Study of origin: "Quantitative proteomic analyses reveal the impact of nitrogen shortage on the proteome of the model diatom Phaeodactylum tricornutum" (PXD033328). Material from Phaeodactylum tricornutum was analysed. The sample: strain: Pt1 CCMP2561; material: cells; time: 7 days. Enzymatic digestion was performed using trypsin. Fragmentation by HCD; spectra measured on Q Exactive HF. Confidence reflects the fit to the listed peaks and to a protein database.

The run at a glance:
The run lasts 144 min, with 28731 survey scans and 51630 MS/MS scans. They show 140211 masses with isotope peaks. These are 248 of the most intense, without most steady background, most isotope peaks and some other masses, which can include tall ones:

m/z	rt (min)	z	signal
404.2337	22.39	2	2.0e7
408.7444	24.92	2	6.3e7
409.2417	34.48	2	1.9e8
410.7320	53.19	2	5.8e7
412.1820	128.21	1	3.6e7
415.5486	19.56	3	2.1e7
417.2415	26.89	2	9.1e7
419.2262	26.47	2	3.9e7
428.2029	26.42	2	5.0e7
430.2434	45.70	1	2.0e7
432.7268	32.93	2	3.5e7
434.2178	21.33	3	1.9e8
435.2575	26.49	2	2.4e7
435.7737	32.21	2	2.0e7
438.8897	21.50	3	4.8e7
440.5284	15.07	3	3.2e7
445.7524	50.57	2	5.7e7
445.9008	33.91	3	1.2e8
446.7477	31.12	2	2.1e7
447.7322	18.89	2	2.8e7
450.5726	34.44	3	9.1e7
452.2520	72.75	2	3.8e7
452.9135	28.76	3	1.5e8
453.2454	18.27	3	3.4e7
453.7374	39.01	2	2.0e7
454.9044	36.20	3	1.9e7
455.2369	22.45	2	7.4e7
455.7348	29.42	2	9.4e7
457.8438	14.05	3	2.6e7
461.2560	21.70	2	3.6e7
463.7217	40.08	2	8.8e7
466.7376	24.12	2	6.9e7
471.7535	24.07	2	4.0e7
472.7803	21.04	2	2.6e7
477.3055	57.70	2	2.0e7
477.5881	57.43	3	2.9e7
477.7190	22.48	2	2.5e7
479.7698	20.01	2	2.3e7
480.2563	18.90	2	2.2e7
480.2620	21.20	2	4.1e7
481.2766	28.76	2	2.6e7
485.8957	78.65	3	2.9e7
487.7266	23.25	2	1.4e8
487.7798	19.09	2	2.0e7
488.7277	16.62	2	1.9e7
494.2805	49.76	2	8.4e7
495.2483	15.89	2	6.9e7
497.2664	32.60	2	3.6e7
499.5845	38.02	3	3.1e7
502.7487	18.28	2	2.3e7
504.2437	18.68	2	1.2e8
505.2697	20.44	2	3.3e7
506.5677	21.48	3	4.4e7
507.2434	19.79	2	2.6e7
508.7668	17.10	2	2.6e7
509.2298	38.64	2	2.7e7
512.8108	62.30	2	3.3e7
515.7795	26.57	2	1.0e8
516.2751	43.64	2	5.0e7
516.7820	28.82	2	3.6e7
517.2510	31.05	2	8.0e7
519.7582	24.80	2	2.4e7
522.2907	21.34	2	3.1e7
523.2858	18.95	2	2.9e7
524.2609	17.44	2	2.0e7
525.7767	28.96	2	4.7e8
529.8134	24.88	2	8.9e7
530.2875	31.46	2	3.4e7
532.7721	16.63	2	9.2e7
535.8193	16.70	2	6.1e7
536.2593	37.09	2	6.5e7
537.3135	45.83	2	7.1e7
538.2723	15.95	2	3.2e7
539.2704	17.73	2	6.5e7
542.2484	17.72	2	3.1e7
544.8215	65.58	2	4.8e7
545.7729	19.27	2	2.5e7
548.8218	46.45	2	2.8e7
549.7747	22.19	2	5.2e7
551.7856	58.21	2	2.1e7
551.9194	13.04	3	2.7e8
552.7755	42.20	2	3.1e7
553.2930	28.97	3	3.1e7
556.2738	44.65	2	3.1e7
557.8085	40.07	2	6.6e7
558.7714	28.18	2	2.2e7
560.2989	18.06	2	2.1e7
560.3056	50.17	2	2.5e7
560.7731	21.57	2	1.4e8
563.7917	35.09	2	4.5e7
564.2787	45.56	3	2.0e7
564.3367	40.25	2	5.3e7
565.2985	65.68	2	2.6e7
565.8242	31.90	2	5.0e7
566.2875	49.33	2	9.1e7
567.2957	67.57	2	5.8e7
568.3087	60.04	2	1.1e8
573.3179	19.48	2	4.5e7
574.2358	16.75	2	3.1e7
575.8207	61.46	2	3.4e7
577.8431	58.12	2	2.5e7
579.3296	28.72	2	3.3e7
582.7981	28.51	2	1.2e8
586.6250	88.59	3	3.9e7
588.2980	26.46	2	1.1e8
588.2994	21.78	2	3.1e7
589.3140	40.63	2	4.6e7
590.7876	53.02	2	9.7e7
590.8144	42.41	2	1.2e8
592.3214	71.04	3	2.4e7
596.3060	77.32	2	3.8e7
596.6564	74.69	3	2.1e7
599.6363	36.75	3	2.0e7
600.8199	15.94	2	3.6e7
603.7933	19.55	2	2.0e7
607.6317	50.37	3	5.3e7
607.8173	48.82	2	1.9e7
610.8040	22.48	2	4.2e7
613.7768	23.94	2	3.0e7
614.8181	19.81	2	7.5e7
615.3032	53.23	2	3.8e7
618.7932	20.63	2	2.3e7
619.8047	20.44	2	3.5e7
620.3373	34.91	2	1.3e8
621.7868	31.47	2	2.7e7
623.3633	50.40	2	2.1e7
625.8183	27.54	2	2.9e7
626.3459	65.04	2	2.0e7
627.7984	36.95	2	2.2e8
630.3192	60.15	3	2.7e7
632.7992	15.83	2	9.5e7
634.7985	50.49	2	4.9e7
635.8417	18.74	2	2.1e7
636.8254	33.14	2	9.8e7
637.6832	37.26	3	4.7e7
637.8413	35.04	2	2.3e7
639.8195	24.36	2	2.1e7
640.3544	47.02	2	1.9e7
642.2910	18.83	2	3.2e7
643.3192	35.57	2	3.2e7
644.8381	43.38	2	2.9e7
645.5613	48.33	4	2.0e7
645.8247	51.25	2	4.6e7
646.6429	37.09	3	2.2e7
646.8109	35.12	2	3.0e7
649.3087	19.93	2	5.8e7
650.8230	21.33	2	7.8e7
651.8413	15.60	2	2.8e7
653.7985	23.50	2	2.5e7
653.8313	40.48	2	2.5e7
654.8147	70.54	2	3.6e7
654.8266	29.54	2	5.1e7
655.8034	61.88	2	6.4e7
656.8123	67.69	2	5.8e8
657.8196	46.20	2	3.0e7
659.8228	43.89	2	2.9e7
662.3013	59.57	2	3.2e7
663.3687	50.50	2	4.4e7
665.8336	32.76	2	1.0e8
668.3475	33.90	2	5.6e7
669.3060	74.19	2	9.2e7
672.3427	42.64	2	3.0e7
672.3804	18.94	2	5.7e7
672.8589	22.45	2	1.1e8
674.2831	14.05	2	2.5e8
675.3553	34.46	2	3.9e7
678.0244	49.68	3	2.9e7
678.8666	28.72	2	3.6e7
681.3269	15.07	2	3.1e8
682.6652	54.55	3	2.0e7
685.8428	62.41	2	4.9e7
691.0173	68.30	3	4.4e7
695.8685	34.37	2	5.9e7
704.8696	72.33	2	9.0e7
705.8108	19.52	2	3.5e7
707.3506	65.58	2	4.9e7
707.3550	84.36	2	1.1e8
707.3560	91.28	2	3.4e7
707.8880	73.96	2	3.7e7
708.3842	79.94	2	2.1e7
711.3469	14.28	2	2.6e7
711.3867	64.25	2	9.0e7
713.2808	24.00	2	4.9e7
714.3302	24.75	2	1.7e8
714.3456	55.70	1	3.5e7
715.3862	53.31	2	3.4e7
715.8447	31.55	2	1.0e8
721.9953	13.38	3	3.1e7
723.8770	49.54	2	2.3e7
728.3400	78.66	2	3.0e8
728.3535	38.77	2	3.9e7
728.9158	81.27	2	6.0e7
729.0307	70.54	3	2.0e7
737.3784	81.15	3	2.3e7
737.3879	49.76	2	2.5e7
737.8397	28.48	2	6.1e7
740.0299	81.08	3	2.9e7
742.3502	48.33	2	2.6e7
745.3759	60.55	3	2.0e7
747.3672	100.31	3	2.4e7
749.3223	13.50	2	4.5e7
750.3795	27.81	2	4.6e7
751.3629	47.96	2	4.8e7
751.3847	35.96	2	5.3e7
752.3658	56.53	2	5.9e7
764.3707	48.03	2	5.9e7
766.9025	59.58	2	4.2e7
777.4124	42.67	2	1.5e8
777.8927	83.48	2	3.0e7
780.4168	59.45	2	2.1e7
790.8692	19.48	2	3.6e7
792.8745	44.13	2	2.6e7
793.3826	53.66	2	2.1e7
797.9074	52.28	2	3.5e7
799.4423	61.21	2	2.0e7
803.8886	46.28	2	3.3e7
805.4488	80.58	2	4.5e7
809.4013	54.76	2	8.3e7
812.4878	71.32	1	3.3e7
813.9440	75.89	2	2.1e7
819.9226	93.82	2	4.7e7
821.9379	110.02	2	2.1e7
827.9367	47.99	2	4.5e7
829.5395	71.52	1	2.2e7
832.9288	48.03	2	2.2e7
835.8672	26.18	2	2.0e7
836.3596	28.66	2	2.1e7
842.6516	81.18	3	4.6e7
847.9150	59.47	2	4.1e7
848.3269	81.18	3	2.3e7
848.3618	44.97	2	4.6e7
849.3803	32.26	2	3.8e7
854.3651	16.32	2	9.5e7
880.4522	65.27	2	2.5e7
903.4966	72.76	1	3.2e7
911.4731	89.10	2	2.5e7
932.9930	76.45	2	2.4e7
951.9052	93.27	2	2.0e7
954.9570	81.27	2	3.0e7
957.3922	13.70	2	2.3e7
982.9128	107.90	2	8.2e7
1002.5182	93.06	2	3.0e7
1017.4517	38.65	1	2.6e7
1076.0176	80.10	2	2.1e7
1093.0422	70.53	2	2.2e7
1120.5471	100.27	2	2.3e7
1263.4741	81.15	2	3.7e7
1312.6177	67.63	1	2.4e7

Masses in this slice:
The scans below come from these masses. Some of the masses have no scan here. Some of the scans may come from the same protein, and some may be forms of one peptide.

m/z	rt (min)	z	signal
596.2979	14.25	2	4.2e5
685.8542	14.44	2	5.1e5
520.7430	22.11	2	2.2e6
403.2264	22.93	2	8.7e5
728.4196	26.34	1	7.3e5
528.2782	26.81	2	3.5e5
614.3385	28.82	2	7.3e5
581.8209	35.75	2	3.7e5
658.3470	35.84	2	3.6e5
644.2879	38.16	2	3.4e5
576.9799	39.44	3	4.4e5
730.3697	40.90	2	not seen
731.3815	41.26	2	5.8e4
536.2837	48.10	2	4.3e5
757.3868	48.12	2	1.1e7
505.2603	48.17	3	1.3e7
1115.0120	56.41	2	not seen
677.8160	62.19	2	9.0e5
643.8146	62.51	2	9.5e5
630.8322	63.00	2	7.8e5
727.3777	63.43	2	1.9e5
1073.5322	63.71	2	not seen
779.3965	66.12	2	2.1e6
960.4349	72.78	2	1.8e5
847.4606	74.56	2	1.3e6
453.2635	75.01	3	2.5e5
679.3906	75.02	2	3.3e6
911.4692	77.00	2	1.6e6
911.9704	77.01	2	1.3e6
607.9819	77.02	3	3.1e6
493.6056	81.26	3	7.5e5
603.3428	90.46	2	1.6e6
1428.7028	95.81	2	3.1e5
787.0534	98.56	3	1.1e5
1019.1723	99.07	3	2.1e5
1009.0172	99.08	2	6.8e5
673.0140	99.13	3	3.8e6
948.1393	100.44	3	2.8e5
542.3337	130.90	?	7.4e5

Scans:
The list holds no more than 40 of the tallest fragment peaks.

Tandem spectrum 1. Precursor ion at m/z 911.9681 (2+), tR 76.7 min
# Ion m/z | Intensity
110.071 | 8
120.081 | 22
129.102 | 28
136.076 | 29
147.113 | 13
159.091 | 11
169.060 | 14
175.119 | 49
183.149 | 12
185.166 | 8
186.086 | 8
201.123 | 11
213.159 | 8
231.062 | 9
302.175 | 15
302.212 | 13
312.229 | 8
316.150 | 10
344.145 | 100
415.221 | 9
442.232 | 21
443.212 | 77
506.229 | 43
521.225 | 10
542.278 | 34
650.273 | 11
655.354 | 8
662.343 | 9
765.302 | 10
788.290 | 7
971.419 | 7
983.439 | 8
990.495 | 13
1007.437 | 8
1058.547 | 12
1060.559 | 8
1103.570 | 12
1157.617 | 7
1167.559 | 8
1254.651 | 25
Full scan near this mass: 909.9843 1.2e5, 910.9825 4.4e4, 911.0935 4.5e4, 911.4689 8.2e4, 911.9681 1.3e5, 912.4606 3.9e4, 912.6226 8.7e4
Proposed peptide: DDLVVILAGYKEPM(ox)DK as its M+1 isotope (high, 99%)
From: Rubisco expression protein (cbbX, A0A6B9XT36)
Ions assigned: 129.102 = y1-H2O, 136.076 = Imm-Y, 147.113 = y1, 185.166 = LV-CO internal, 213.159 = LV internal, 231.062 = b2, 312.229 = LVV internal, 316.150 = a3, 344.145 = b3, 443.212 = b4, 506.229 = y4, 542.278 = b5, 655.354 = b6, 983.439 = y8, 1103.570 = y10-CH4SO, 1167.559 = y10

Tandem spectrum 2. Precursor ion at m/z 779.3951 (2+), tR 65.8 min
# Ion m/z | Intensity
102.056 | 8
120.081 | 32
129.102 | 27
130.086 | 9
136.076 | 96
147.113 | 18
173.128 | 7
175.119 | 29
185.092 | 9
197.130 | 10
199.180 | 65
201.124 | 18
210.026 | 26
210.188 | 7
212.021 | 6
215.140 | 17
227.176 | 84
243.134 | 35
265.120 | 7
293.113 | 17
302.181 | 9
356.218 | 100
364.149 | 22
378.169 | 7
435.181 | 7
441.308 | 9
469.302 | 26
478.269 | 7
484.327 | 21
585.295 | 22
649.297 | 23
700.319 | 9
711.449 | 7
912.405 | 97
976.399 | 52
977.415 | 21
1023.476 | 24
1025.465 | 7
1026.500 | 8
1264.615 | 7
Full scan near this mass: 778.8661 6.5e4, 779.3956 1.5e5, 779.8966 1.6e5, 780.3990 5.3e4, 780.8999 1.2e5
Proposed peptide: LLEIIPDDTPM(ox)ER (high, 99%)
From: Plastid division protein FtsZ (PHATRDRAFT_56243, B7GDG0)
Ions assigned: 102.056 = Imm-E, 175.119 = y1, 199.180 = a2, 227.176 = b2, 356.218 = b3, 441.308 = a4, 469.302 = b4, 585.295 = y5-CH4SO, 649.297 = y5, 912.405 = y8-CH4SO, 976.399 = y8

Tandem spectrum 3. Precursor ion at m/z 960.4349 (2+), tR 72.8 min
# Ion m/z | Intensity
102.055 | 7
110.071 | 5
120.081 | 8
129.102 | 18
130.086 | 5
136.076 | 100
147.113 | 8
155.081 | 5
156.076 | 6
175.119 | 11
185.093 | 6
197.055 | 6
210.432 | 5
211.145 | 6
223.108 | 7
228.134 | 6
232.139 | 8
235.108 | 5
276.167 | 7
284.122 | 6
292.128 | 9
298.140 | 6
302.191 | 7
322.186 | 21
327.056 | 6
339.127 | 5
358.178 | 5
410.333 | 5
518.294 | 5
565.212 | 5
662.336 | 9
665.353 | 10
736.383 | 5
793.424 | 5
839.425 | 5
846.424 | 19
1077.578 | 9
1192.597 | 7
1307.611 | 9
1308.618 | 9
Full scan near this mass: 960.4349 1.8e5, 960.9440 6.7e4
Proposed peptide: AGYASYDDGNLQFLETR (fairly high, 90%)
From: Uncharacterized protein (PHATRDRAFT_50451, B7GE59)
Ions assigned: 102.055 = Imm-E, 120.081 = Imm-F, 136.076 = Imm-Y, 175.119 = y1, 228.134 = NL internal, 235.108 = YA internal, 276.167 = y2, 292.128 = b3, 518.294 = y4, 665.353 = y5, 793.424 = y6, 1077.578 = y9, 1192.597 = y10, 1307.611 = y11, 1308.618 = y11 iso1

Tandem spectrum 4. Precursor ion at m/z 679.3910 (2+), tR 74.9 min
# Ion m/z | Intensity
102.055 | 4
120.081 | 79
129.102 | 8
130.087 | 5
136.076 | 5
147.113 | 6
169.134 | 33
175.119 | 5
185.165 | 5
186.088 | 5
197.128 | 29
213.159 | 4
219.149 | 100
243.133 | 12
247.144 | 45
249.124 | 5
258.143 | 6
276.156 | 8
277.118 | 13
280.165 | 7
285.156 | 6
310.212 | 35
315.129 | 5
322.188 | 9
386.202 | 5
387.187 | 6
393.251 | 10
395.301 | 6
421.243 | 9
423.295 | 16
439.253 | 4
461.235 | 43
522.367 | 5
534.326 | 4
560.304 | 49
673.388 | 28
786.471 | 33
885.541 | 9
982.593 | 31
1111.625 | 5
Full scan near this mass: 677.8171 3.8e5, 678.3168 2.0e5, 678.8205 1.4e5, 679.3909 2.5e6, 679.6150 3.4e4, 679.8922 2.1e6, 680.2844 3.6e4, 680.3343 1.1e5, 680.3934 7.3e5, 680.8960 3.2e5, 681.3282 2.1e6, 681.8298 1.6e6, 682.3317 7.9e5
Proposed peptide: VFEPVLIVGQEK (high, 99%)
From: 40S ribosomal protein S16 (PHATRDRAFT_17519, B7FPK3)
Ions assigned: 102.055 = Imm-E, 120.081 = Imm-F, 129.102 = y1-H2O, 130.087 = y1-NH3, 147.113 = y1, 169.134 = PV-CO internal, 185.165 = VL-CO internal, 186.088 = GQ internal, 197.128 = PV internal, 213.159 = VL internal, 219.149 = a2, 247.144 = b2, 249.124 = FE-CO internal, 258.143 = y2-H2O, 276.156 = y2, 277.118 = FE internal, 285.156 = VGQ internal, 310.212 = PVL internal, 315.129 = GQE internal, 386.202 = y3-H2O, 387.187 = y3-NH3, 423.295 = PVLI internal, 439.253 = EPVL internal, 461.235 = y4, 522.367 = PVLIV internal, 560.304 = y5, 673.388 = y6, 786.471 = y7, 885.541 = y8, 982.593 = y9, 1111.625 = y10

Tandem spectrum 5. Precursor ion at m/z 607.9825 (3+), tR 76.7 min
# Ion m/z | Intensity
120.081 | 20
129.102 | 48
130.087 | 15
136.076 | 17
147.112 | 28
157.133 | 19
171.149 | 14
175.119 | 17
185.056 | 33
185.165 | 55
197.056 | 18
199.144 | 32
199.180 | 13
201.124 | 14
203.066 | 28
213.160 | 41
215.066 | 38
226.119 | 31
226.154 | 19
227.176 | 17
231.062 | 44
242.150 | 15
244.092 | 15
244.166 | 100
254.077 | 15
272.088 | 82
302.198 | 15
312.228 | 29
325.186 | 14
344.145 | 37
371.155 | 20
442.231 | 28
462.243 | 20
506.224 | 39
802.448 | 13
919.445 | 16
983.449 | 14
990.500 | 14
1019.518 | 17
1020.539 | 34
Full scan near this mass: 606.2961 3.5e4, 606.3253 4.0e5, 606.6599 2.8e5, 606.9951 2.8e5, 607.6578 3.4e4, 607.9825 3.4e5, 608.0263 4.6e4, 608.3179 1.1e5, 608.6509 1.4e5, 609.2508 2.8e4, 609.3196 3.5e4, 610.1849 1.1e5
Proposed peptide: DDLVVILAGYKEPM(ox)DK (fairly high, 90%)
From: Rubisco expression protein (cbbX, A0A6B9XT36)
Ions assigned: 129.102 = y1-H2O, 130.087 = y1-NH3, 136.076 = Imm-Y, 147.112 = y1, 203.066 = a2, 231.062 = b2, 242.150 = LAG internal, 312.228 = LVV internal, 344.145 = b3, 442.231 = y4-CH4SO, 506.224 = y4, 919.445 = y8-CH4SO, 983.449 = y8

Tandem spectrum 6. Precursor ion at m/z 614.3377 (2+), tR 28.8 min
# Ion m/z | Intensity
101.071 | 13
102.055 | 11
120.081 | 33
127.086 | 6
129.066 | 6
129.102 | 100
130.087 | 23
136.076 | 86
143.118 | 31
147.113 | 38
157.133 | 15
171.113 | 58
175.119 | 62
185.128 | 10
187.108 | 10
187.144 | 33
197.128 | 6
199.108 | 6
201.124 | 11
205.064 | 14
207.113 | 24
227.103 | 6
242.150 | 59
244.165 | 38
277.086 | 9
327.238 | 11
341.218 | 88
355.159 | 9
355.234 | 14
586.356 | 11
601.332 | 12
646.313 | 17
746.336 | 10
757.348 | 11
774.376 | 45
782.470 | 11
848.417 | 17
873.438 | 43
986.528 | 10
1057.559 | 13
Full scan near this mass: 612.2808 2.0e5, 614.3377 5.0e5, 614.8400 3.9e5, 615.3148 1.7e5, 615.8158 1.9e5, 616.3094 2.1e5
Proposed peptide: VAALVQQEVDR (high, 99%)
From: Malate synthase (MS, B7FYT9)
Ions assigned: 101.071 = Imm-Q, 102.055 = Imm-E, 143.118 = a2, 171.113 = b2, 175.119 = y1, 242.150 = b3, 327.238 = a4, 341.218 = LVQ internal, 355.234 = b4, 646.313 = y5, 757.348 = y6-NH3, 774.376 = y6, 873.438 = y7, 986.528 = y8, 1057.559 = y9

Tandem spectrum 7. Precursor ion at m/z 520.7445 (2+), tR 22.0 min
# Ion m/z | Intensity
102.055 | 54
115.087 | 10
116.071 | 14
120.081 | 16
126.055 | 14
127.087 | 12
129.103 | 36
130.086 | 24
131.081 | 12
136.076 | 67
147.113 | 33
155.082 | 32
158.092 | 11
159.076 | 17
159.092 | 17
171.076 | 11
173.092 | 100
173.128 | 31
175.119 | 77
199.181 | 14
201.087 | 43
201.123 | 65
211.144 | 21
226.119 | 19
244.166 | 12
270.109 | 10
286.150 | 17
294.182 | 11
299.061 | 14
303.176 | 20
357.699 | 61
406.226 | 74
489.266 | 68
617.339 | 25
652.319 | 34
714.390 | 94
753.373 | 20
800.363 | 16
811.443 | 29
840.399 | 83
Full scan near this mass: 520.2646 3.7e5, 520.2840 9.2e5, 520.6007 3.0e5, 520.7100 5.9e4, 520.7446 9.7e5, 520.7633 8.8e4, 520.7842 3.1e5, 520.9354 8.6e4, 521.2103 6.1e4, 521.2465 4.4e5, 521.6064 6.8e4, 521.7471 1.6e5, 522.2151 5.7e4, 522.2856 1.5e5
Proposed peptide: AESTYWQR (high, 99%)
From: Uncharacterized protein (PHATRDRAFT_48507, B7G7I0)
Ions assigned: 102.055 = Imm-E, 136.076 = Imm-Y, 158.092 = y1-NH3, 159.092 = Imm-W, 173.092 = a2, 175.119 = y1, 201.087 = b2, 270.109 = b3-H2O, 286.150 = y2-NH3, 303.176 = y2, 489.266 = y3, 652.319 = y4, 753.373 = y5, 840.399 = y6

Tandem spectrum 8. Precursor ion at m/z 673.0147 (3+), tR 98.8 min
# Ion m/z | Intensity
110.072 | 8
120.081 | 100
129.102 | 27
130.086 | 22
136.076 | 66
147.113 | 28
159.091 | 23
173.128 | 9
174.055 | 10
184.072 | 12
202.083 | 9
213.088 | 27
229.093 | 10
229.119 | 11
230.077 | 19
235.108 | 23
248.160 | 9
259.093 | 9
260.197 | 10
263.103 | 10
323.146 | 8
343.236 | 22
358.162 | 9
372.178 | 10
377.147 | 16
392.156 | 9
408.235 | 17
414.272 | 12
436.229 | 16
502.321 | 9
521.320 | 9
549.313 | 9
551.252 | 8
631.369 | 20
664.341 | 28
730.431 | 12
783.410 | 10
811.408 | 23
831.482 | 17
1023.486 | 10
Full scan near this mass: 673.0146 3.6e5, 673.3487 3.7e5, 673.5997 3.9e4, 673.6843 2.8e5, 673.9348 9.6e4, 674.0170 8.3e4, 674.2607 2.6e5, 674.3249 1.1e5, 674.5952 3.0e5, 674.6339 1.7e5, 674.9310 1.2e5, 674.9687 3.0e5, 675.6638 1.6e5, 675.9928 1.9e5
Proposed peptide: IANHIDFPDYTVEELLK (high, 99%)
From: Rubisco expression protein (cbbX, A0A6B9XT36)
Ions assigned: 110.072 = Imm-H, 120.081 = Imm-F, 129.102 = y1-H2O, 130.086 = y1-NH3, 136.076 = Imm-Y, 147.113 = y1, 213.088 = PD internal, 229.119 = ID internal, 235.108 = DF-CO internal, 259.093 = EE internal, 260.197 = y2, 263.103 = DF internal, 323.146 = ANH internal, 358.162 = VEE internal, 372.178 = EEL internal, 408.235 = a4, 436.229 = b4, 502.321 = y4, 521.320 = a5, 549.313 = b5, 631.369 = y5, 664.341 = b6, 730.431 = y6, 783.410 = a7, 811.408 = b7, 831.482 = y7, 1023.486 = b9

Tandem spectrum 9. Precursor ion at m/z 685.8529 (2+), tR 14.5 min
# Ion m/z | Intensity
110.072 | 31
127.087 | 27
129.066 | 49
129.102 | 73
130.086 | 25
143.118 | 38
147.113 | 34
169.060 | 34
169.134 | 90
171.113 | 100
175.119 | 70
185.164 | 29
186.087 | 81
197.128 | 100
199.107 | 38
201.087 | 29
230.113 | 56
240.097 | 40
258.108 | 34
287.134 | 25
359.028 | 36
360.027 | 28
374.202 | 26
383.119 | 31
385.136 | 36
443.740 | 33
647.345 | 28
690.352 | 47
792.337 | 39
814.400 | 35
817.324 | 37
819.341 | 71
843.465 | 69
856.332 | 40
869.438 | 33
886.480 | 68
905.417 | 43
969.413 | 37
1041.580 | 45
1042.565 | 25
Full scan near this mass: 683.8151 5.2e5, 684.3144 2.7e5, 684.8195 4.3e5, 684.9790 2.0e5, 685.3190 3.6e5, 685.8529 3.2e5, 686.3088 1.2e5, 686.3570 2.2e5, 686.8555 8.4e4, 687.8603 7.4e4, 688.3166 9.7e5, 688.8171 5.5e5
Proposed peptide: ANTPTPVSQEK(carb)R (low, 40%)
From: Plastid division protein FtsZ (PHATRDRAFT_56243, B7GDG0), if the peptide is right
Ions assigned: 169.060 = b2-NH3, 175.119 = y1, 186.087 = b2, 287.134 = b3, 443.740 = y7^2, 690.352 = y5, 869.438 = y7-NH3, 886.480 = y7

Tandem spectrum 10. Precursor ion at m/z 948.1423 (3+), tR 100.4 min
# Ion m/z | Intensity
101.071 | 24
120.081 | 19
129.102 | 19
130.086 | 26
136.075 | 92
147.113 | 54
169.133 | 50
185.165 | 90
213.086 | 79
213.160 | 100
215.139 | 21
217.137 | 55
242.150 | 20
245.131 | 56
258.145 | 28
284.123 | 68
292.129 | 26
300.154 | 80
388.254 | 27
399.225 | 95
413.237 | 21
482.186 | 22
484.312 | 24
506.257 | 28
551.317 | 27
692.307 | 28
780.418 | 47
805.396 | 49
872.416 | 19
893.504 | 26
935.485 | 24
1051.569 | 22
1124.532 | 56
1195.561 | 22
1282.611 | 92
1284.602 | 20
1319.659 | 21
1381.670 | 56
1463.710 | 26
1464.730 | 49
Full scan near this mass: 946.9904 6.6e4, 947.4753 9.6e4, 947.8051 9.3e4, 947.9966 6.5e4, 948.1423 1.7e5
Proposed peptide: LMLEEQQYQLTPDAESALTQYIQK as its M+2 isotope (fairly high, 90%)
From: Rubisco expression protein (cbbX, A0A6B9XT36)
Ions assigned: 101.071 = Imm-Q, 129.102 = y1-H2O, 130.086 = y1-NH3, 136.075 = Imm-Y, 147.113 = y1, 217.137 = a2, 245.131 = b2, 258.145 = y2-NH3, 284.123 = PDA internal, 388.254 = y3, 506.257 = YQLT internal, 551.317 = y4, 780.418 = y6, 872.416 = b7, 893.504 = y7, 1051.569 = y9

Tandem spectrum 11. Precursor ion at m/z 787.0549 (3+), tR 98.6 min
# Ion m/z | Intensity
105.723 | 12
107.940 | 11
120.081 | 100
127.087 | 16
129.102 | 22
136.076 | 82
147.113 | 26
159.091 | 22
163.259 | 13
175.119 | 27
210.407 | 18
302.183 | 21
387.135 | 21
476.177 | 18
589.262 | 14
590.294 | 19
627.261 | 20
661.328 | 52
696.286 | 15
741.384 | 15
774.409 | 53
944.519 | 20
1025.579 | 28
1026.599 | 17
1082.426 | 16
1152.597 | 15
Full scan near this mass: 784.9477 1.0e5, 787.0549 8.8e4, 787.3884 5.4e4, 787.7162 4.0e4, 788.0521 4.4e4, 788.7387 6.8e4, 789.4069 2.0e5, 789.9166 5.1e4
Proposed peptide: EAGM(ox)ALPGEDIDSLAVLASDNVR (fairly high, 90%)
From: Uncharacterized protein (PHATRDRAFT_50451, B7GE59)
Ions assigned: 175.119 = y1, 387.135 = b4-H2O, 476.177 = b5, 589.262 = b6, 590.294 = y5, 627.261 = PGEDID internal, 661.328 = y6, 774.409 = y7, 944.519 = y9

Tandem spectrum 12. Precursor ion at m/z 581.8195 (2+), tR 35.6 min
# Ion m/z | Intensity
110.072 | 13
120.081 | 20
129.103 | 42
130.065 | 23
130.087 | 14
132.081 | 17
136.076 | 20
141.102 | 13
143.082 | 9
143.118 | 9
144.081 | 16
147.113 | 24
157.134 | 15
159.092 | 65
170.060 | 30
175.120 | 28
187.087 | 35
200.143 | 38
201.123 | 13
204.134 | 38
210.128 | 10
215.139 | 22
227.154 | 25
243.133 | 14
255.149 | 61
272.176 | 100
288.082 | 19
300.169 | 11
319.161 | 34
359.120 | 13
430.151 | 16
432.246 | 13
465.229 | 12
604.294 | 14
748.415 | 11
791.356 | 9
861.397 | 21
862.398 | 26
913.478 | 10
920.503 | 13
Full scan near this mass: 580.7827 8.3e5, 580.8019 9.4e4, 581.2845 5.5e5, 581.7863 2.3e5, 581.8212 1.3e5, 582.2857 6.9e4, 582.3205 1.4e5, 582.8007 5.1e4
Proposed peptide: LETAGLLSSGSK (fairly high, 90%)
From: p-aminobenzoic acid synthase (PTTT1_LOCUS668, A0A8J9WYB4)
Ions assigned: 129.103 = y1-H2O, 130.087 = y1-NH3, 147.113 = y1, 215.139 = a2, 243.133 = b2, 465.229 = y5, 748.415 = y8, 920.503 = y10
Another precursor seems to contribute: WIAADGDIDGK, charge 2, m/z 580.78; its peaks: 204.134 = y2, 300.169 = b2, 319.161 = y3, 432.246 = y4, 604.294 = y6, 861.397 = y9

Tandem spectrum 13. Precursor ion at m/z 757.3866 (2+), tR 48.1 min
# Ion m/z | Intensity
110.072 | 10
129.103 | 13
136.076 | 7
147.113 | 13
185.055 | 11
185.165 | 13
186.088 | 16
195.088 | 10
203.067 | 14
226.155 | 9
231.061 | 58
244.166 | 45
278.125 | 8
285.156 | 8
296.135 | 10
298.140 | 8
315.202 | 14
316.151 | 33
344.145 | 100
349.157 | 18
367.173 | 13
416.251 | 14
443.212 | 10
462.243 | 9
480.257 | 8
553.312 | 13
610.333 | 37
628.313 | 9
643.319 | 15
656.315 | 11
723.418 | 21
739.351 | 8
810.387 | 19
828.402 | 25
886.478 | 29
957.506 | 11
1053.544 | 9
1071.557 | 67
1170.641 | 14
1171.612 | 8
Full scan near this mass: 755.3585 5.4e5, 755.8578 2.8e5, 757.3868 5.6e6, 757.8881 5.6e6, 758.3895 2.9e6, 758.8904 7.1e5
Proposed peptide: DDLVGQYIGHTAPK (high, 99%)
From: Rubisco expression protein (cbbX, A0A6B9XT36)
Ions assigned: 110.072 = Imm-H, 129.103 = y1-H2O, 136.076 = Imm-Y, 147.113 = y1, 186.088 = GQ internal, 195.088 = GH internal, 203.067 = a2, 226.155 = y2-H2O, 231.061 = b2, 244.166 = y2, 278.125 = GHT-H2O internal, 285.156 = VGQ internal, 296.135 = GHT internal, 315.202 = y3, 316.151 = a3, 344.145 = b3, 367.173 = GHTA internal, 416.251 = y4, 443.212 = b4, 553.312 = y5, 610.333 = y6, 723.418 = y7, 886.478 = y8, 1053.544 = y10-H2O, 1071.557 = y10, 1170.641 = y11

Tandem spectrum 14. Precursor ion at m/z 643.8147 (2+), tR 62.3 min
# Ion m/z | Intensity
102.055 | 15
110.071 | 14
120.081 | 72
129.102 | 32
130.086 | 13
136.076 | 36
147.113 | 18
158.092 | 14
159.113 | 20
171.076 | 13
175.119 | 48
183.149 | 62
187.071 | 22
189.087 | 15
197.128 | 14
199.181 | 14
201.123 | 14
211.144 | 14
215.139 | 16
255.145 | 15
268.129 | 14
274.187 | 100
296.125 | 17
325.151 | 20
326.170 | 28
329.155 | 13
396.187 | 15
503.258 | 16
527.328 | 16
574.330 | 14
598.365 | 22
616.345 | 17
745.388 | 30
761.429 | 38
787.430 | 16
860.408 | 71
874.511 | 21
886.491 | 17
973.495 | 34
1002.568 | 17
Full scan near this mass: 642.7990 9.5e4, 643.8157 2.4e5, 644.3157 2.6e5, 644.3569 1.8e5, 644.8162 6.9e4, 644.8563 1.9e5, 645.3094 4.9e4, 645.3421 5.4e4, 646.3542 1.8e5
Proposed peptide: ESPLDELNDVR (high, 99%)
From: Plastid division protein FtsZ (PHATRDRAFT_56243, B7GDG0)
Ions assigned: 102.055 = a1, 158.092 = y1-NH3, 175.119 = y1, 189.087 = a2, 274.187 = y2, 296.125 = b3-H2O, 326.170 = PLD internal, 503.258 = y4, 616.345 = y5, 745.388 = y6, 860.408 = y7, 973.495 = y8

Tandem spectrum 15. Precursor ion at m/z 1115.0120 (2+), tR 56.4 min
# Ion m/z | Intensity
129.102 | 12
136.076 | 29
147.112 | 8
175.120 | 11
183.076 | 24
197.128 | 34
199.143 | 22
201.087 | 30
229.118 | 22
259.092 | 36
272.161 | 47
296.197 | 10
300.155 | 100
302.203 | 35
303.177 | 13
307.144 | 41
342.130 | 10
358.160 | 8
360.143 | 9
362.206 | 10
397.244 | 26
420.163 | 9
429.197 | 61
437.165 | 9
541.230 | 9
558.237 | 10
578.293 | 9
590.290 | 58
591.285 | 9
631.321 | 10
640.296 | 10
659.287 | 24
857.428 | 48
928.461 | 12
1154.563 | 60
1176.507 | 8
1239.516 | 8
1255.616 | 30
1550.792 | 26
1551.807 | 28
Proposed peptide: VVYASDLLQDSM(ox)NADGTEQR as its M+1 isotope (low, 55%)
From: Uncharacterized protein (PHATRDRAFT_50451, B7GE59), if the peptide is right
Ions assigned: 136.076 = Imm-Y, 175.120 = y1, 199.143 = b2, 303.177 = y2, 362.206 = b3, 590.290 = y5

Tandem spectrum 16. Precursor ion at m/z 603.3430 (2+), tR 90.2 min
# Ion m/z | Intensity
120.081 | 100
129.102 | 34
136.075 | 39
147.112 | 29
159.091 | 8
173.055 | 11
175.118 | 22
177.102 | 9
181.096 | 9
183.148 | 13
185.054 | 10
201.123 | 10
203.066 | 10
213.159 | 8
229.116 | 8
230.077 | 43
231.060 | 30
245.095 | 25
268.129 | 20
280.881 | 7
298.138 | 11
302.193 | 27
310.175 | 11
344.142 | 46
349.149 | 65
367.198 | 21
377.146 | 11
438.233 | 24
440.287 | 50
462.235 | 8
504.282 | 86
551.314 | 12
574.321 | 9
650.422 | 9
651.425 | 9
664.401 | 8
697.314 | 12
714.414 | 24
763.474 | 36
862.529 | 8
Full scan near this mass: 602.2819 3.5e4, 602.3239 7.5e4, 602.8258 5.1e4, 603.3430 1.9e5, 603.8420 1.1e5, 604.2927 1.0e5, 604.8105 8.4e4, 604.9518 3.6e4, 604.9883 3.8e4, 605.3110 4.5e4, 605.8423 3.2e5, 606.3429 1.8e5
Relative to scan 5, this peptide measures about 616.25 Da lighter. The peaks in common include scan 5's b2, b3 and y1. Shifted by that mass: scan 5's y8 to 367.198 (y3 here).
Proposed peptide: DDLVVILAGYK (high, 99%)
From: Rubisco expression protein (cbbX, A0A6B9XT36)
Ions assigned: 129.102 = y1-H2O, 136.075 = Imm-Y, 147.112 = y1, 203.066 = a2, 231.060 = b2, 310.175 = y2, 344.142 = b3, 367.198 = y3, 438.233 = y4, 551.314 = y5, 664.401 = y6, 763.474 = y7, 862.529 = y8

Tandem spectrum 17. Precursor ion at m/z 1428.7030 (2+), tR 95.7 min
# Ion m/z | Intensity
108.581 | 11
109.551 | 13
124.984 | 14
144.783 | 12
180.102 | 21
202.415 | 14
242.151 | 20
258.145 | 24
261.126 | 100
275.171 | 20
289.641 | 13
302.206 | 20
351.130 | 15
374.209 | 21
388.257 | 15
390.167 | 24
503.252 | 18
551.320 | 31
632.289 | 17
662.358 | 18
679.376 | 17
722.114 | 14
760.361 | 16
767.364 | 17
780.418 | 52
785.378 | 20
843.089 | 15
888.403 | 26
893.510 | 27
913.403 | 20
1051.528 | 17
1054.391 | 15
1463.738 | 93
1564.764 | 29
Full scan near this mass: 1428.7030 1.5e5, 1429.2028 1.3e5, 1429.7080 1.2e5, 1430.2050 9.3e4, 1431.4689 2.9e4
Proposed peptide: LM(ox)LEEQQYQLTPDAESALTQYIQK (high, 99%)
From: Rubisco expression protein (cbbX, A0A6B9XT36)
Ions assigned: 242.151 = QL internal, 258.145 = y2-NH3, 261.126 = b2, 275.171 = y2, 374.209 = b3, 388.257 = y3, 390.167 = M(ox)LE internal, 503.252 = b4, 551.320 = y4, 632.289 = b5, 662.358 = y5-NH3, 679.376 = y5, 760.361 = b6, 780.418 = y6, 888.403 = b7, 893.510 = y7, 1463.738 = y13, 1564.764 = y14

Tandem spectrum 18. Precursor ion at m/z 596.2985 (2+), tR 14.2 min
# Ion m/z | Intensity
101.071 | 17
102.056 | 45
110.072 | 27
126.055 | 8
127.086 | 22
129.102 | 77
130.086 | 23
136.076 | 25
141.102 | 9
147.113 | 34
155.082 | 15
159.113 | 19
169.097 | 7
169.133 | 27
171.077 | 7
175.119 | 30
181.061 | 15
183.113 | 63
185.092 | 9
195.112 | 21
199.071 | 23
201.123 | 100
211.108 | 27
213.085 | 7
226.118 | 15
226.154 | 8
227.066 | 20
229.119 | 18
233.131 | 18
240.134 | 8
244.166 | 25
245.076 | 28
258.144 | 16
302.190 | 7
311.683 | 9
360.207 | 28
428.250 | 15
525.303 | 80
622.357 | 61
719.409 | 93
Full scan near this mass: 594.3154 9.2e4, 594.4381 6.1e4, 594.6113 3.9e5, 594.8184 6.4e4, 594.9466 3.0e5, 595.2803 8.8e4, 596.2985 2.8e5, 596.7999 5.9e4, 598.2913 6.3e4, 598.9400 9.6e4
Proposed peptide: EVEDPPPPSPK (high, 99%)
From: Plastid division protein FtsZ (PHATRDRAFT_56243, B7GDG0)
Ions assigned: 102.056 = a1, 129.102 = y1-H2O, 130.086 = y1-NH3, 147.113 = y1, 185.092 = PS internal, 195.112 = PP internal, 201.123 = a2, 211.108 = b2-H2O, 213.085 = DP internal, 226.154 = y2-H2O, 227.066 = ED-H2O internal, 229.119 = b2, 244.166 = y2, 245.076 = ED internal, 311.683 = y6^2, 360.207 = y7^2, 428.250 = y4, 525.303 = y5, 622.357 = y6, 719.409 = y7

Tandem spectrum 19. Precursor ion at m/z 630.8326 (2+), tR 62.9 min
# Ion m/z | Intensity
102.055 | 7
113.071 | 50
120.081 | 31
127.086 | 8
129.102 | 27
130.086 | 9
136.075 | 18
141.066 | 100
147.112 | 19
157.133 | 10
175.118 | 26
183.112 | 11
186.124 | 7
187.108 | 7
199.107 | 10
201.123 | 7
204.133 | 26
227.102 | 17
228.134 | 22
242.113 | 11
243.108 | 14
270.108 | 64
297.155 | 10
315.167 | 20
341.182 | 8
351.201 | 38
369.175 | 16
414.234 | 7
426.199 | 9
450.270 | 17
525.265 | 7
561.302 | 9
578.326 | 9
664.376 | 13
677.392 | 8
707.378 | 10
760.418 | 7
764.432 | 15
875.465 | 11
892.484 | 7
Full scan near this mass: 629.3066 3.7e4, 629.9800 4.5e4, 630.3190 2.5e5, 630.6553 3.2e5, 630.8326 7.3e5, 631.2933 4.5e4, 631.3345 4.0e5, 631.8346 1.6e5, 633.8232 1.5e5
Proposed peptide: (carb)-PEVQSVQVFGK (fairly high, 85%)
From: 40S ribosomal protein S16 (PHATRDRAFT_17519, B7FPK3)
Ions assigned: 102.055 = Imm-E, 113.071 = a1, 120.081 = Imm-F, 129.102 = y1-H2O, 130.086 = y1-NH3, 141.066 = b1, 147.112 = y1, 186.124 = y2-H2O, 187.108 = y2-NH3, 204.133 = y2, 228.134 = VQ internal, 242.113 = a2, 270.108 = b2, 297.155 = VQS-H2O internal, 315.167 = VQS internal, 341.182 = a3, 351.201 = y3, 369.175 = b3, 414.234 = VQSV internal, 450.270 = y4, 561.302 = y5-NH3, 578.326 = y5, 677.392 = y6, 764.432 = y7, 875.465 = y8-NH3, 892.484 = y8

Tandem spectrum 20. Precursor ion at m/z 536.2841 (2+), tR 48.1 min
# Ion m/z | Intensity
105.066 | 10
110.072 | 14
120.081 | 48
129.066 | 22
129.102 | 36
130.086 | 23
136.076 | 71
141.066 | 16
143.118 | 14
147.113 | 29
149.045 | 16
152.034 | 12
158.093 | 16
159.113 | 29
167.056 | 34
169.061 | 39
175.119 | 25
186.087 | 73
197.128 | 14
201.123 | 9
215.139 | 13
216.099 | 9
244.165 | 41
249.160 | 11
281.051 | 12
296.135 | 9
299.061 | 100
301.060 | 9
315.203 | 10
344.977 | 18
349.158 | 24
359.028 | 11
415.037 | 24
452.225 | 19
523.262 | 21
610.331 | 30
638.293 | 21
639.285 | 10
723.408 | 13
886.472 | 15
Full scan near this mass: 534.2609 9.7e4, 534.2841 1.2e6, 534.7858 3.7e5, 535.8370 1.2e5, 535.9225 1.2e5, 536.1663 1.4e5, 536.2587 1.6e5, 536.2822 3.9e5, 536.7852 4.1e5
Relative to scan 13, this peptide measures about 442.21 Da lighter. The two peak together, so the shorter may have broken off the longer in the ion source. Recurring here: scan 13's y1, y2, y3, y6, y7 and y8.
Proposed peptide: GQYIGHTAPK (high, 99%)
From: Rubisco expression protein (cbbX, A0A6B9XT36)
Ions assigned: 110.072 = Imm-H, 129.102 = y1-H2O, 130.086 = y1-NH3, 136.076 = Imm-Y, 147.113 = y1, 158.093 = a2, 169.061 = b2-NH3, 186.087 = b2, 244.165 = y2, 296.135 = GHT internal, 315.203 = y3, 610.331 = y6, 639.285 = b6-NH3, 723.408 = y7, 886.472 = y8

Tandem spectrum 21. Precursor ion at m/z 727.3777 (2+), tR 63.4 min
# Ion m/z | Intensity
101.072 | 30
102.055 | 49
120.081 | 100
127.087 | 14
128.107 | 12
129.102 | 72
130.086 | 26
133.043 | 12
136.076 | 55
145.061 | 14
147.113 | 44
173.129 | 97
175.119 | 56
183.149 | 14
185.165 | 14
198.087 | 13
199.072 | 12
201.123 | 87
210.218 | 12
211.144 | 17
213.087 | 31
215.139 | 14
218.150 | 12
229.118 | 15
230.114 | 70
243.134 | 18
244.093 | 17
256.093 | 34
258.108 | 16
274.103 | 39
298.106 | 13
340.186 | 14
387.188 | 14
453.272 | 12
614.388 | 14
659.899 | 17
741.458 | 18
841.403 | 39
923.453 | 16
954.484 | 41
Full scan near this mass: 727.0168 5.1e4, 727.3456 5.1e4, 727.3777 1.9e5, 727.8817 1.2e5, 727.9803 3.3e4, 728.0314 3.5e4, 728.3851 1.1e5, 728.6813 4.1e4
Proposed peptide: GSELLLGSSFSSAAK (high, 99%)
From: E2F/DP family winged-helix DNA-binding domain-containing protein (E2F1, B7FQI3)
Ions assigned: 102.055 = Imm-E, 120.081 = Imm-F, 129.102 = y1-H2O, 130.086 = y1-NH3, 145.061 = b2, 147.113 = y1, 201.123 = y2-NH3, 218.150 = y2, 230.114 = SAA internal, 256.093 = b3-H2O, 274.103 = b3, 387.188 = b4, 841.403 = y9, 954.484 = y10

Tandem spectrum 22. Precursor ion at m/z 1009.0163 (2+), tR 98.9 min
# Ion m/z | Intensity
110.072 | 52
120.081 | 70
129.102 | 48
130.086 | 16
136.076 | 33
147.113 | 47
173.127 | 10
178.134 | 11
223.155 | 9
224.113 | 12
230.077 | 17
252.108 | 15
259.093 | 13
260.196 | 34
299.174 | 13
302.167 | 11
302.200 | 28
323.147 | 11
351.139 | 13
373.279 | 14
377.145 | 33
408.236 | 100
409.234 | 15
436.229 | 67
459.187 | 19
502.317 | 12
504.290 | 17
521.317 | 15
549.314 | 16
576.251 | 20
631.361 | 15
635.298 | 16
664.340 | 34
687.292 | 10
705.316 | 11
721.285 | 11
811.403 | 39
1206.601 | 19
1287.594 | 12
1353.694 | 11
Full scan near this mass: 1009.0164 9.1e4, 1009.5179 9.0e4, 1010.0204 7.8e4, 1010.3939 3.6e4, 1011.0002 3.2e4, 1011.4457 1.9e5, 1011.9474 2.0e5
Same neutral mass as scan 8, in a different charge state and at about the same time. Recurring here: that scan's b4, b5, b6, b7, y1, y2, y4 and y5.
Proposed peptide: IANHIDFPDYTVEELLK (high, 99%)
From: Rubisco expression protein (cbbX, A0A6B9XT36)
Ions assigned: 110.072 = Imm-H, 120.081 = Imm-F, 129.102 = y1-H2O, 130.086 = y1-NH3, 136.076 = Imm-Y, 147.113 = y1, 224.113 = NH-CO internal, 252.108 = NH internal, 259.093 = EE internal, 260.196 = y2, 299.174 = b3, 323.147 = ANH internal, 373.279 = y3, 408.236 = a4, 436.229 = b4, 502.317 = y4, 521.317 = a5, 549.314 = b5, 631.361 = y5, 635.298 = b11-H2O^2, 664.340 = b6, 811.403 = b7, 1287.594 = b11, 1353.694 = y11

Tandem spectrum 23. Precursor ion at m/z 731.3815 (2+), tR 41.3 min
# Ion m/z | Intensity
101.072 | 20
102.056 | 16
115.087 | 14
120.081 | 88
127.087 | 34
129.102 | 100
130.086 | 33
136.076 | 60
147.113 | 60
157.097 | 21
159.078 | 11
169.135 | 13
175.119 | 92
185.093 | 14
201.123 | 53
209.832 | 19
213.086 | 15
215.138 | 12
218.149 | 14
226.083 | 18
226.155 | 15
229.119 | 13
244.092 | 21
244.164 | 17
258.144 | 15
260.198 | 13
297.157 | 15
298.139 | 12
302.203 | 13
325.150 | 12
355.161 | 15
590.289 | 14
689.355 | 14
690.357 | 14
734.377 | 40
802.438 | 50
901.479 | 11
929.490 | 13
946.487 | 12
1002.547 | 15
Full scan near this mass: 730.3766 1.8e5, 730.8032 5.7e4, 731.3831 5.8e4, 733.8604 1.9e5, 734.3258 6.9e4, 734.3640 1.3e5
Proposed peptide: ENVDTVIVVSNDR as its M+2 isotope (fairly high, 90%)
From: Plastid division protein FtsZ (PHATRDRAFT_56243, B7GDG0)
Ions assigned: 102.056 = a1, 175.119 = y1, 226.083 = b2-H2O, 244.092 = b2, 325.150 = b3-H2O, 590.289 = y5, 689.355 = y6, 690.357 = y6 iso1, 802.438 = y7, 1002.547 = y9

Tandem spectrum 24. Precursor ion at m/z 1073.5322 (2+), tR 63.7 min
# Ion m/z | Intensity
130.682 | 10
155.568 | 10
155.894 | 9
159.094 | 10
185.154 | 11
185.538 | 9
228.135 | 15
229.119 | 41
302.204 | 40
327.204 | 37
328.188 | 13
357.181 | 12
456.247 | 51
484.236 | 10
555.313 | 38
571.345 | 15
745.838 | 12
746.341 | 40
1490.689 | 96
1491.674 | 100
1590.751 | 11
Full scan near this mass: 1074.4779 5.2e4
Proposed peptide: VEVQVVPPSEVGTFNEEER as its M+2 isotope (medium, 80%) or VEVQVVPPSEVGTFN(deam)EEER as its M+1 isotope (very low, 10%)
The extra dalton could be deamidation or an isotope peak.
From: p-aminobenzoic acid synthase (PTTT1_LOCUS668, A0A8J9WYB4)
Ions assigned, taking the likeliest candidate: 228.135 = VQ internal, 229.119 = b2, 327.204 = VQV internal, 328.188 = b3, 456.247 = b4, 555.313 = b5, 745.838 = y13^2, 746.341 = y13^2 iso1, 1490.689 = y13

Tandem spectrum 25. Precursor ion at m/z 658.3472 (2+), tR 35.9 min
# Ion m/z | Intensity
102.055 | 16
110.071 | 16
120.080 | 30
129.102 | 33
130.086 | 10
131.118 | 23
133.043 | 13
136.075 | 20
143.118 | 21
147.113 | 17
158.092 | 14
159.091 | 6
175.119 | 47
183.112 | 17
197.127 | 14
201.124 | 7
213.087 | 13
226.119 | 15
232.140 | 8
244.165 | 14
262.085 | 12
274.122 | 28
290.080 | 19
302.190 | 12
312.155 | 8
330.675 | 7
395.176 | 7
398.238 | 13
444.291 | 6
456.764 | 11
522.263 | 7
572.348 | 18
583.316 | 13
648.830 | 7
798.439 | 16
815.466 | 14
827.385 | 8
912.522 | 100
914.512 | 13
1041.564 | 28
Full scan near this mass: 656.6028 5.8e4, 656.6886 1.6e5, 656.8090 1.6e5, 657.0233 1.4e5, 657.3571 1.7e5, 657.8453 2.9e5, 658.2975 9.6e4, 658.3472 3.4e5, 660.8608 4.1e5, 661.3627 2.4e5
Proposed peptide: IC(cam)EPGSVQVIGR as its M+1 isotope (high, 99%)
From: p-aminobenzoic acid synthase (PTTT1_LOCUS668, A0A8J9WYB4)
Ions assigned: 102.055 = Imm-E, 133.043 = Imm-C(cam), 158.092 = y1-NH3, 175.119 = y1, 232.140 = y2, 262.085 = C(cam)E-CO internal, 274.122 = b2, 290.080 = C(cam)E internal, 398.238 = QVIG internal, 444.291 = y4, 456.764 = y9^2, 572.348 = y5, 798.439 = y8-NH3, 815.466 = y8, 912.522 = y9, 1041.564 = y10

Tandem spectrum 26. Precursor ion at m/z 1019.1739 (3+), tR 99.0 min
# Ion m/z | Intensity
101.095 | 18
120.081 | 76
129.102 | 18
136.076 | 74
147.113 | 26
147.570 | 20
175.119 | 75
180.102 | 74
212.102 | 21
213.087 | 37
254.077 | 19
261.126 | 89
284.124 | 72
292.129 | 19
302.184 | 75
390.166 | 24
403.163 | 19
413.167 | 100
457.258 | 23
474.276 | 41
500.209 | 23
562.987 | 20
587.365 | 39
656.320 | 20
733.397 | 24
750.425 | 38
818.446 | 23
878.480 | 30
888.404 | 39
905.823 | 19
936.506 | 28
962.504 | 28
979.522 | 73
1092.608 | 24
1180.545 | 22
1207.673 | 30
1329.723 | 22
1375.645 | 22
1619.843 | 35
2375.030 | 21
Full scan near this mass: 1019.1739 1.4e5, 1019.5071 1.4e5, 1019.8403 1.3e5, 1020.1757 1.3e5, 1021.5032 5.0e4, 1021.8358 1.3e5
Proposed peptide: LM(ox)LEEQQYQLTPDAESALTQYIQK(carb)R (low, 40%)
From: Rubisco expression protein (cbbX, A0A6B9XT36), if the peptide is right
Ions assigned: 136.076 = Imm-Y, 175.119 = y1, 213.087 = PD internal, 261.126 = b2, 284.124 = PDA internal, 292.129 = QY internal, 390.166 = M(ox)LE internal, 413.167 = PDAE internal, 457.258 = y3-NH3, 474.276 = y3, 587.365 = y4, 733.397 = y5-NH3, 750.425 = y5, 878.480 = y6, 888.404 = b7, 962.504 = y7-NH3, 979.522 = y7, 1092.608 = y8, 1375.645 = b11-H2O

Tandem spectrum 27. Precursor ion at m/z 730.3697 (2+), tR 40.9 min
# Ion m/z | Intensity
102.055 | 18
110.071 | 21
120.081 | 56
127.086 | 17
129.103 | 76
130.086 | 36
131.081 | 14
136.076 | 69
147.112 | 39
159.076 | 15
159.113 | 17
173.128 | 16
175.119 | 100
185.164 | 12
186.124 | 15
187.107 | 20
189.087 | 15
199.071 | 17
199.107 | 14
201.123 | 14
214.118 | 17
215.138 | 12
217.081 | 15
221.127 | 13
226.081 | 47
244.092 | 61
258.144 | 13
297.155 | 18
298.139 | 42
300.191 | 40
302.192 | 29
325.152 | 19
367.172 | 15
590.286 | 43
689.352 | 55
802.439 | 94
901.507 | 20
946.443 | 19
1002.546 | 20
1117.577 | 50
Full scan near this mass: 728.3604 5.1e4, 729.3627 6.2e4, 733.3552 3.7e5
Proposed peptide: ENVDTVIVVSNDR (high, 99%)
From: Plastid division protein FtsZ (PHATRDRAFT_56243, B7GDG0)
Ions assigned: 102.055 = a1, 159.113 = VS-CO internal, 173.128 = TV-CO internal, 175.119 = y1, 186.124 = NV-CO internal, 187.107 = VS internal, 189.087 = DT-CO internal, 199.071 = DT-H2O internal, 201.123 = TV internal, 214.118 = NV internal, 217.081 = DT internal, 226.081 = b2-H2O, 244.092 = b2, 325.152 = b3-H2O, 590.286 = y5, 689.352 = y6, 802.439 = y7, 901.507 = y8, 1002.546 = y9, 1117.577 = y10

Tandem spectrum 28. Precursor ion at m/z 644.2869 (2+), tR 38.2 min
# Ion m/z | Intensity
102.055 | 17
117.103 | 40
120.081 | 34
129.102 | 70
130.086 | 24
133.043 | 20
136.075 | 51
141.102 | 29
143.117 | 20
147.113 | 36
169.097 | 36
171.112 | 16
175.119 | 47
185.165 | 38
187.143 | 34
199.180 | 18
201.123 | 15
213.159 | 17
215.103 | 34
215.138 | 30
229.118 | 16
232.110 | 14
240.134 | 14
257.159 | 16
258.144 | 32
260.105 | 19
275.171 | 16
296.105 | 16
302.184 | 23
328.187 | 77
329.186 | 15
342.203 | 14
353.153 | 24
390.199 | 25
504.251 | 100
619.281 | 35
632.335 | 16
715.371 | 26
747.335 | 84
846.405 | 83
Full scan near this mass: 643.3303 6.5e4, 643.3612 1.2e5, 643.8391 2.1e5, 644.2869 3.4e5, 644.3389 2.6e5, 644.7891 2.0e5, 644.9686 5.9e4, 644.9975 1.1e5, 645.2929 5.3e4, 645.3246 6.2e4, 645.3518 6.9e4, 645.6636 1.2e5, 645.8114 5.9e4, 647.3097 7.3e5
Proposed peptide: VC(cam)YDFNVDQK (fairly high, 90%)
From: p-aminobenzoic acid synthase (PTTT1_LOCUS668, A0A8J9WYB4)
Ions assigned: 120.081 = Imm-F, 129.102 = y1-H2O, 130.086 = y1-NH3, 133.043 = Imm-C(cam), 136.075 = Imm-Y, 147.113 = y1, 232.110 = a2, 257.159 = y2-H2O, 258.144 = y2-NH3, 260.105 = b2, 275.171 = y2, 390.199 = y3
Another precursor seems to contribute: VDLIVGADGANSR, charge 2, m/z 643.84; its peaks: 175.119 = y1, 215.103 = b2, 328.187 = b3, 504.251 = y5, 619.281 = y6, 747.335 = y8, 846.405 = y9

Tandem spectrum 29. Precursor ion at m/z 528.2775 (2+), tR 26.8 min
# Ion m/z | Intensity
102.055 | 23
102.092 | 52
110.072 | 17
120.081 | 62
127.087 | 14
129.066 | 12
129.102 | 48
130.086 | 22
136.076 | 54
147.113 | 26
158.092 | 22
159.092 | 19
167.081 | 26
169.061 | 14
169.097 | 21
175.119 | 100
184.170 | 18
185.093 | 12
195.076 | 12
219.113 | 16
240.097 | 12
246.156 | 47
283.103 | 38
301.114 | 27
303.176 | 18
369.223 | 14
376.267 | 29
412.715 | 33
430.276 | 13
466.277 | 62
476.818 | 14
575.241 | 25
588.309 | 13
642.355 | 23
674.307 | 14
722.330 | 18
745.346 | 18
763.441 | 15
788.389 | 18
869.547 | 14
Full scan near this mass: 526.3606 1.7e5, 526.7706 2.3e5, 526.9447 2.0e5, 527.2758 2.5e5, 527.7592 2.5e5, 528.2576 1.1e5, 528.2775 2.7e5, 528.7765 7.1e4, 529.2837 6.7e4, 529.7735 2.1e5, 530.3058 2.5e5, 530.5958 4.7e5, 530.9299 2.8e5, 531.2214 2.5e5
Proposed peptide: EGNLLPEGAR (high, 99%)
From: Uncharacterized protein (PHATRDRAFT_50451, B7GE59)
Ions assigned: 102.055 = a1, 158.092 = y1-NH3, 169.061 = b2-H2O, 175.119 = y1, 246.156 = y2, 283.103 = b3-H2O, 301.114 = b3, 303.176 = y3, 369.223 = y7-H2O^2, 642.355 = y6

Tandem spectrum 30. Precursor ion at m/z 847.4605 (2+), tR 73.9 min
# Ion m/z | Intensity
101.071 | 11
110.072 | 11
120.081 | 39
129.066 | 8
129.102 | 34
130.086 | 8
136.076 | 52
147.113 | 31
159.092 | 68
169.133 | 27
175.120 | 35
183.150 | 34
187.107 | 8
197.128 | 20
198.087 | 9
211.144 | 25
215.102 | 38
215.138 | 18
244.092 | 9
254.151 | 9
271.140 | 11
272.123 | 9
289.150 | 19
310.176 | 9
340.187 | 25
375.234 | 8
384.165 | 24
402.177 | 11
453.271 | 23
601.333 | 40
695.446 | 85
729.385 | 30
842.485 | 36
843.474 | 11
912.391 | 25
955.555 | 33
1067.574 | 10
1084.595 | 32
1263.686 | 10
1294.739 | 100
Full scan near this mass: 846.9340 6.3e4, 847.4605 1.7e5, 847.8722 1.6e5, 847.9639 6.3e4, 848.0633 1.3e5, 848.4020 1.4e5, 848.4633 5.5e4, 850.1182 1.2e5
Proposed peptide: VN(deam)GQPIELIQPESLR (high, 98%)
From: 40S ribosomal protein S16 (PHATRDRAFT_17519, B7FPK3)
Ions assigned: 101.071 = Imm-Q, 175.120 = y1, 187.107 = a2, 215.102 = b2, 272.123 = b3, 340.187 = PIE internal, 375.234 = y3, 453.271 = PIEL internal, 601.333 = y5, 729.385 = y6, 842.485 = y7, 955.555 = y8, 1067.574 = y9-NH3, 1084.595 = y9, 1294.739 = y11

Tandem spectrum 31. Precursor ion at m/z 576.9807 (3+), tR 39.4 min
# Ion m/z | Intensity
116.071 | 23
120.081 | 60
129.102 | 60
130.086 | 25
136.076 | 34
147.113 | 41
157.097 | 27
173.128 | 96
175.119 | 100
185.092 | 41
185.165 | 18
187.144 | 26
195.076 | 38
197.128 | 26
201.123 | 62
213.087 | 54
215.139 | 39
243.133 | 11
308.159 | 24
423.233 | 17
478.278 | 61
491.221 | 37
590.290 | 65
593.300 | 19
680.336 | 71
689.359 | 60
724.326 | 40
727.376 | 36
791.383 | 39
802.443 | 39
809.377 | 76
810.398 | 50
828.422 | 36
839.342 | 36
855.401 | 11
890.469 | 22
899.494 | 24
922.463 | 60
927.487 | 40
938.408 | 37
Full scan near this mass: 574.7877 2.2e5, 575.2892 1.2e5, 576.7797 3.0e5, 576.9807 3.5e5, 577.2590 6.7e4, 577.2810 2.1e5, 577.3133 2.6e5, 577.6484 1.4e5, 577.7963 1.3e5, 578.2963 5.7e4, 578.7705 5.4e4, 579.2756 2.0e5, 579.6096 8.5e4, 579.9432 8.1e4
Compared with scan 27, this peptide measures about 269.20 Da heavier. The peaks in common include scan 27's y1, y5, y6 and y7.
Proposed peptide: LRENVDTVIVVSNDR (high, 99%)
From: Plastid division protein FtsZ (PHATRDRAFT_56243, B7GDG0)
Ions assigned: 175.119 = y1, 491.221 = y4, 590.290 = y5, 689.359 = y6, 727.376 = b6, 802.443 = y7, 828.422 = b7, 899.494 = a8, 927.487 = b8

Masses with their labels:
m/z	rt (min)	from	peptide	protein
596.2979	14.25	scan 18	EVEDPPPPSPK	Plastid division protein FtsZ (B7GDG0)
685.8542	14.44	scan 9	ANTPTPVSQEK(carb)R (only a guess)	Plastid division protein FtsZ (B7GDG0), if the peptide is right
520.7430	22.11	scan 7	AESTYWQR	Uncharacterized protein (B7G7I0)
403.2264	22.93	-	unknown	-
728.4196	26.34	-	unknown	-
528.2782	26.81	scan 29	EGNLLPEGAR	Uncharacterized protein (B7GE59)
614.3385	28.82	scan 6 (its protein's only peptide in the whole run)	VAALVQQEVDR	Malate synthase (B7FYT9) (rests on one peptide)
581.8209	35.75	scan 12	LETAGLLSSGSK	p-aminobenzoic acid synthase (A0A8J9WYB4)
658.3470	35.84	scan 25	IC(cam)EPGSVQVIGR as its M+1 isotope	p-aminobenzoic acid synthase (A0A8J9WYB4)
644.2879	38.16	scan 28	VC(cam)YDFNVDQK	p-aminobenzoic acid synthase (A0A8J9WYB4)
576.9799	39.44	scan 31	LRENVDTVIVVSNDR	Plastid division protein FtsZ (B7GDG0)
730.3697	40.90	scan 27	ENVDTVIVVSNDR	Plastid division protein FtsZ (B7GDG0)
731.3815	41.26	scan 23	ENVDTVIVVSNDR as its M+2 isotope	Plastid division protein FtsZ (B7GDG0)
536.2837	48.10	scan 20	GQYIGHTAPK	cbbX
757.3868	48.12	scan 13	DDLVGQYIGHTAPK	cbbX
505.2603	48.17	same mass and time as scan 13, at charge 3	DDLVGQYIGHTAPK	cbbX
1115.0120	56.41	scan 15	VVYASDLLQDSM(ox)NADGTEQR as its M+1 isotope (uncertain)	Uncharacterized protein (B7GE59), if the peptide is right
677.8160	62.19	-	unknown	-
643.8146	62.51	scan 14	ESPLDELNDVR	Plastid division protein FtsZ (B7GDG0)
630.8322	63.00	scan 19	(carb)-PEVQSVQVFGK	40S ribosomal protein S16 (B7FPK3)
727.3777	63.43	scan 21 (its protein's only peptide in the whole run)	GSELLLGSSFSSAAK	E2F1 (rests on one peptide)
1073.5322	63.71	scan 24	VEVQVVPPSEVGTFNEEER as its M+2 isotope (uncertain)	p-aminobenzoic acid synthase (A0A8J9WYB4)
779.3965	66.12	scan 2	LLEIIPDDTPM(ox)ER	Plastid division protein FtsZ (B7GDG0)
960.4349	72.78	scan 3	AGYASYDDGNLQFLETR	Uncharacterized protein (B7GE59)
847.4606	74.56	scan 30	VN(deam)GQPIELIQPESLR	40S ribosomal protein S16 (B7FPK3)
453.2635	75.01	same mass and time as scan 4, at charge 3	VFEPVLIVGQEK	40S ribosomal protein S16 (B7FPK3)
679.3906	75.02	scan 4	VFEPVLIVGQEK	40S ribosomal protein S16 (B7FPK3)
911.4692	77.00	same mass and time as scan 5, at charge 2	DDLVVILAGYKEPM(ox)DK	cbbX
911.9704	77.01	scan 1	DDLVVILAGYKEPM(ox)DK as its M+1 isotope	cbbX
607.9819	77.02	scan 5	DDLVVILAGYKEPM(ox)DK	cbbX
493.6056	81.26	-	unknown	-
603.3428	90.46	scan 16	DDLVVILAGYK	cbbX
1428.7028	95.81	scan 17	LM(ox)LEEQQYQLTPDAESALTQYIQK	cbbX
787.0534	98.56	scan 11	EAGM(ox)ALPGEDIDSLAVLASDNVR	Uncharacterized protein (B7GE59)
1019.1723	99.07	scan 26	LM(ox)LEEQQYQLTPDAESALTQYIQK(carb)R (only a guess)	cbbX, if the peptide is right
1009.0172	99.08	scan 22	IANHIDFPDYTVEELLK	cbbX
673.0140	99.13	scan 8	IANHIDFPDYTVEELLK	cbbX
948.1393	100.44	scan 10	LMLEEQQYQLTPDAESALTQYIQK as its M+2 isotope	cbbX
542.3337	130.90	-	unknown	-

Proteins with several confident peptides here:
- Scans 1, 5, 8, 10, 13, 16, 17, 20 and 22: 6 peptides of Rubisco expression protein (cbbX, A0A6B9XT36). These scans cover residues 103-116, 163-178, 190-206 and 210-233 of its 290 residues. Scan 26 may belong here too.
- Scans 2, 14, 18, 23, 27 and 31: 5 peptides of Plastid division protein FtsZ (PHATRDRAFT_56243, B7GDG0). These scans cover residues 227-254, 404-414 and 434-444 of its 471 residues. Scan 9 may belong here too.
- Scans 3, 11 and 29: 3 peptides of Uncharacterized protein (PHATRDRAFT_50451, B7GE59). These scans cover residues 257-279, 393-409 and 413-422 of its 688 residues. Scan 15 may belong here too.
- Scans 4, 19 and 30: 3 peptides of 40S ribosomal protein S16 (PHATRDRAFT_17519, B7FPK3). These scans cover residues 2-12, 31-45 and 48-59 of its 143 residues.
- Scans 12, 24, 25 and 28: 4 peptides of p-aminobenzoic acid synthase (PTTT1_LOCUS668, A0A8J9WYB4). These scans cover residues 213-231, 308-317, 487-498 and 884-895 of its 958 residues.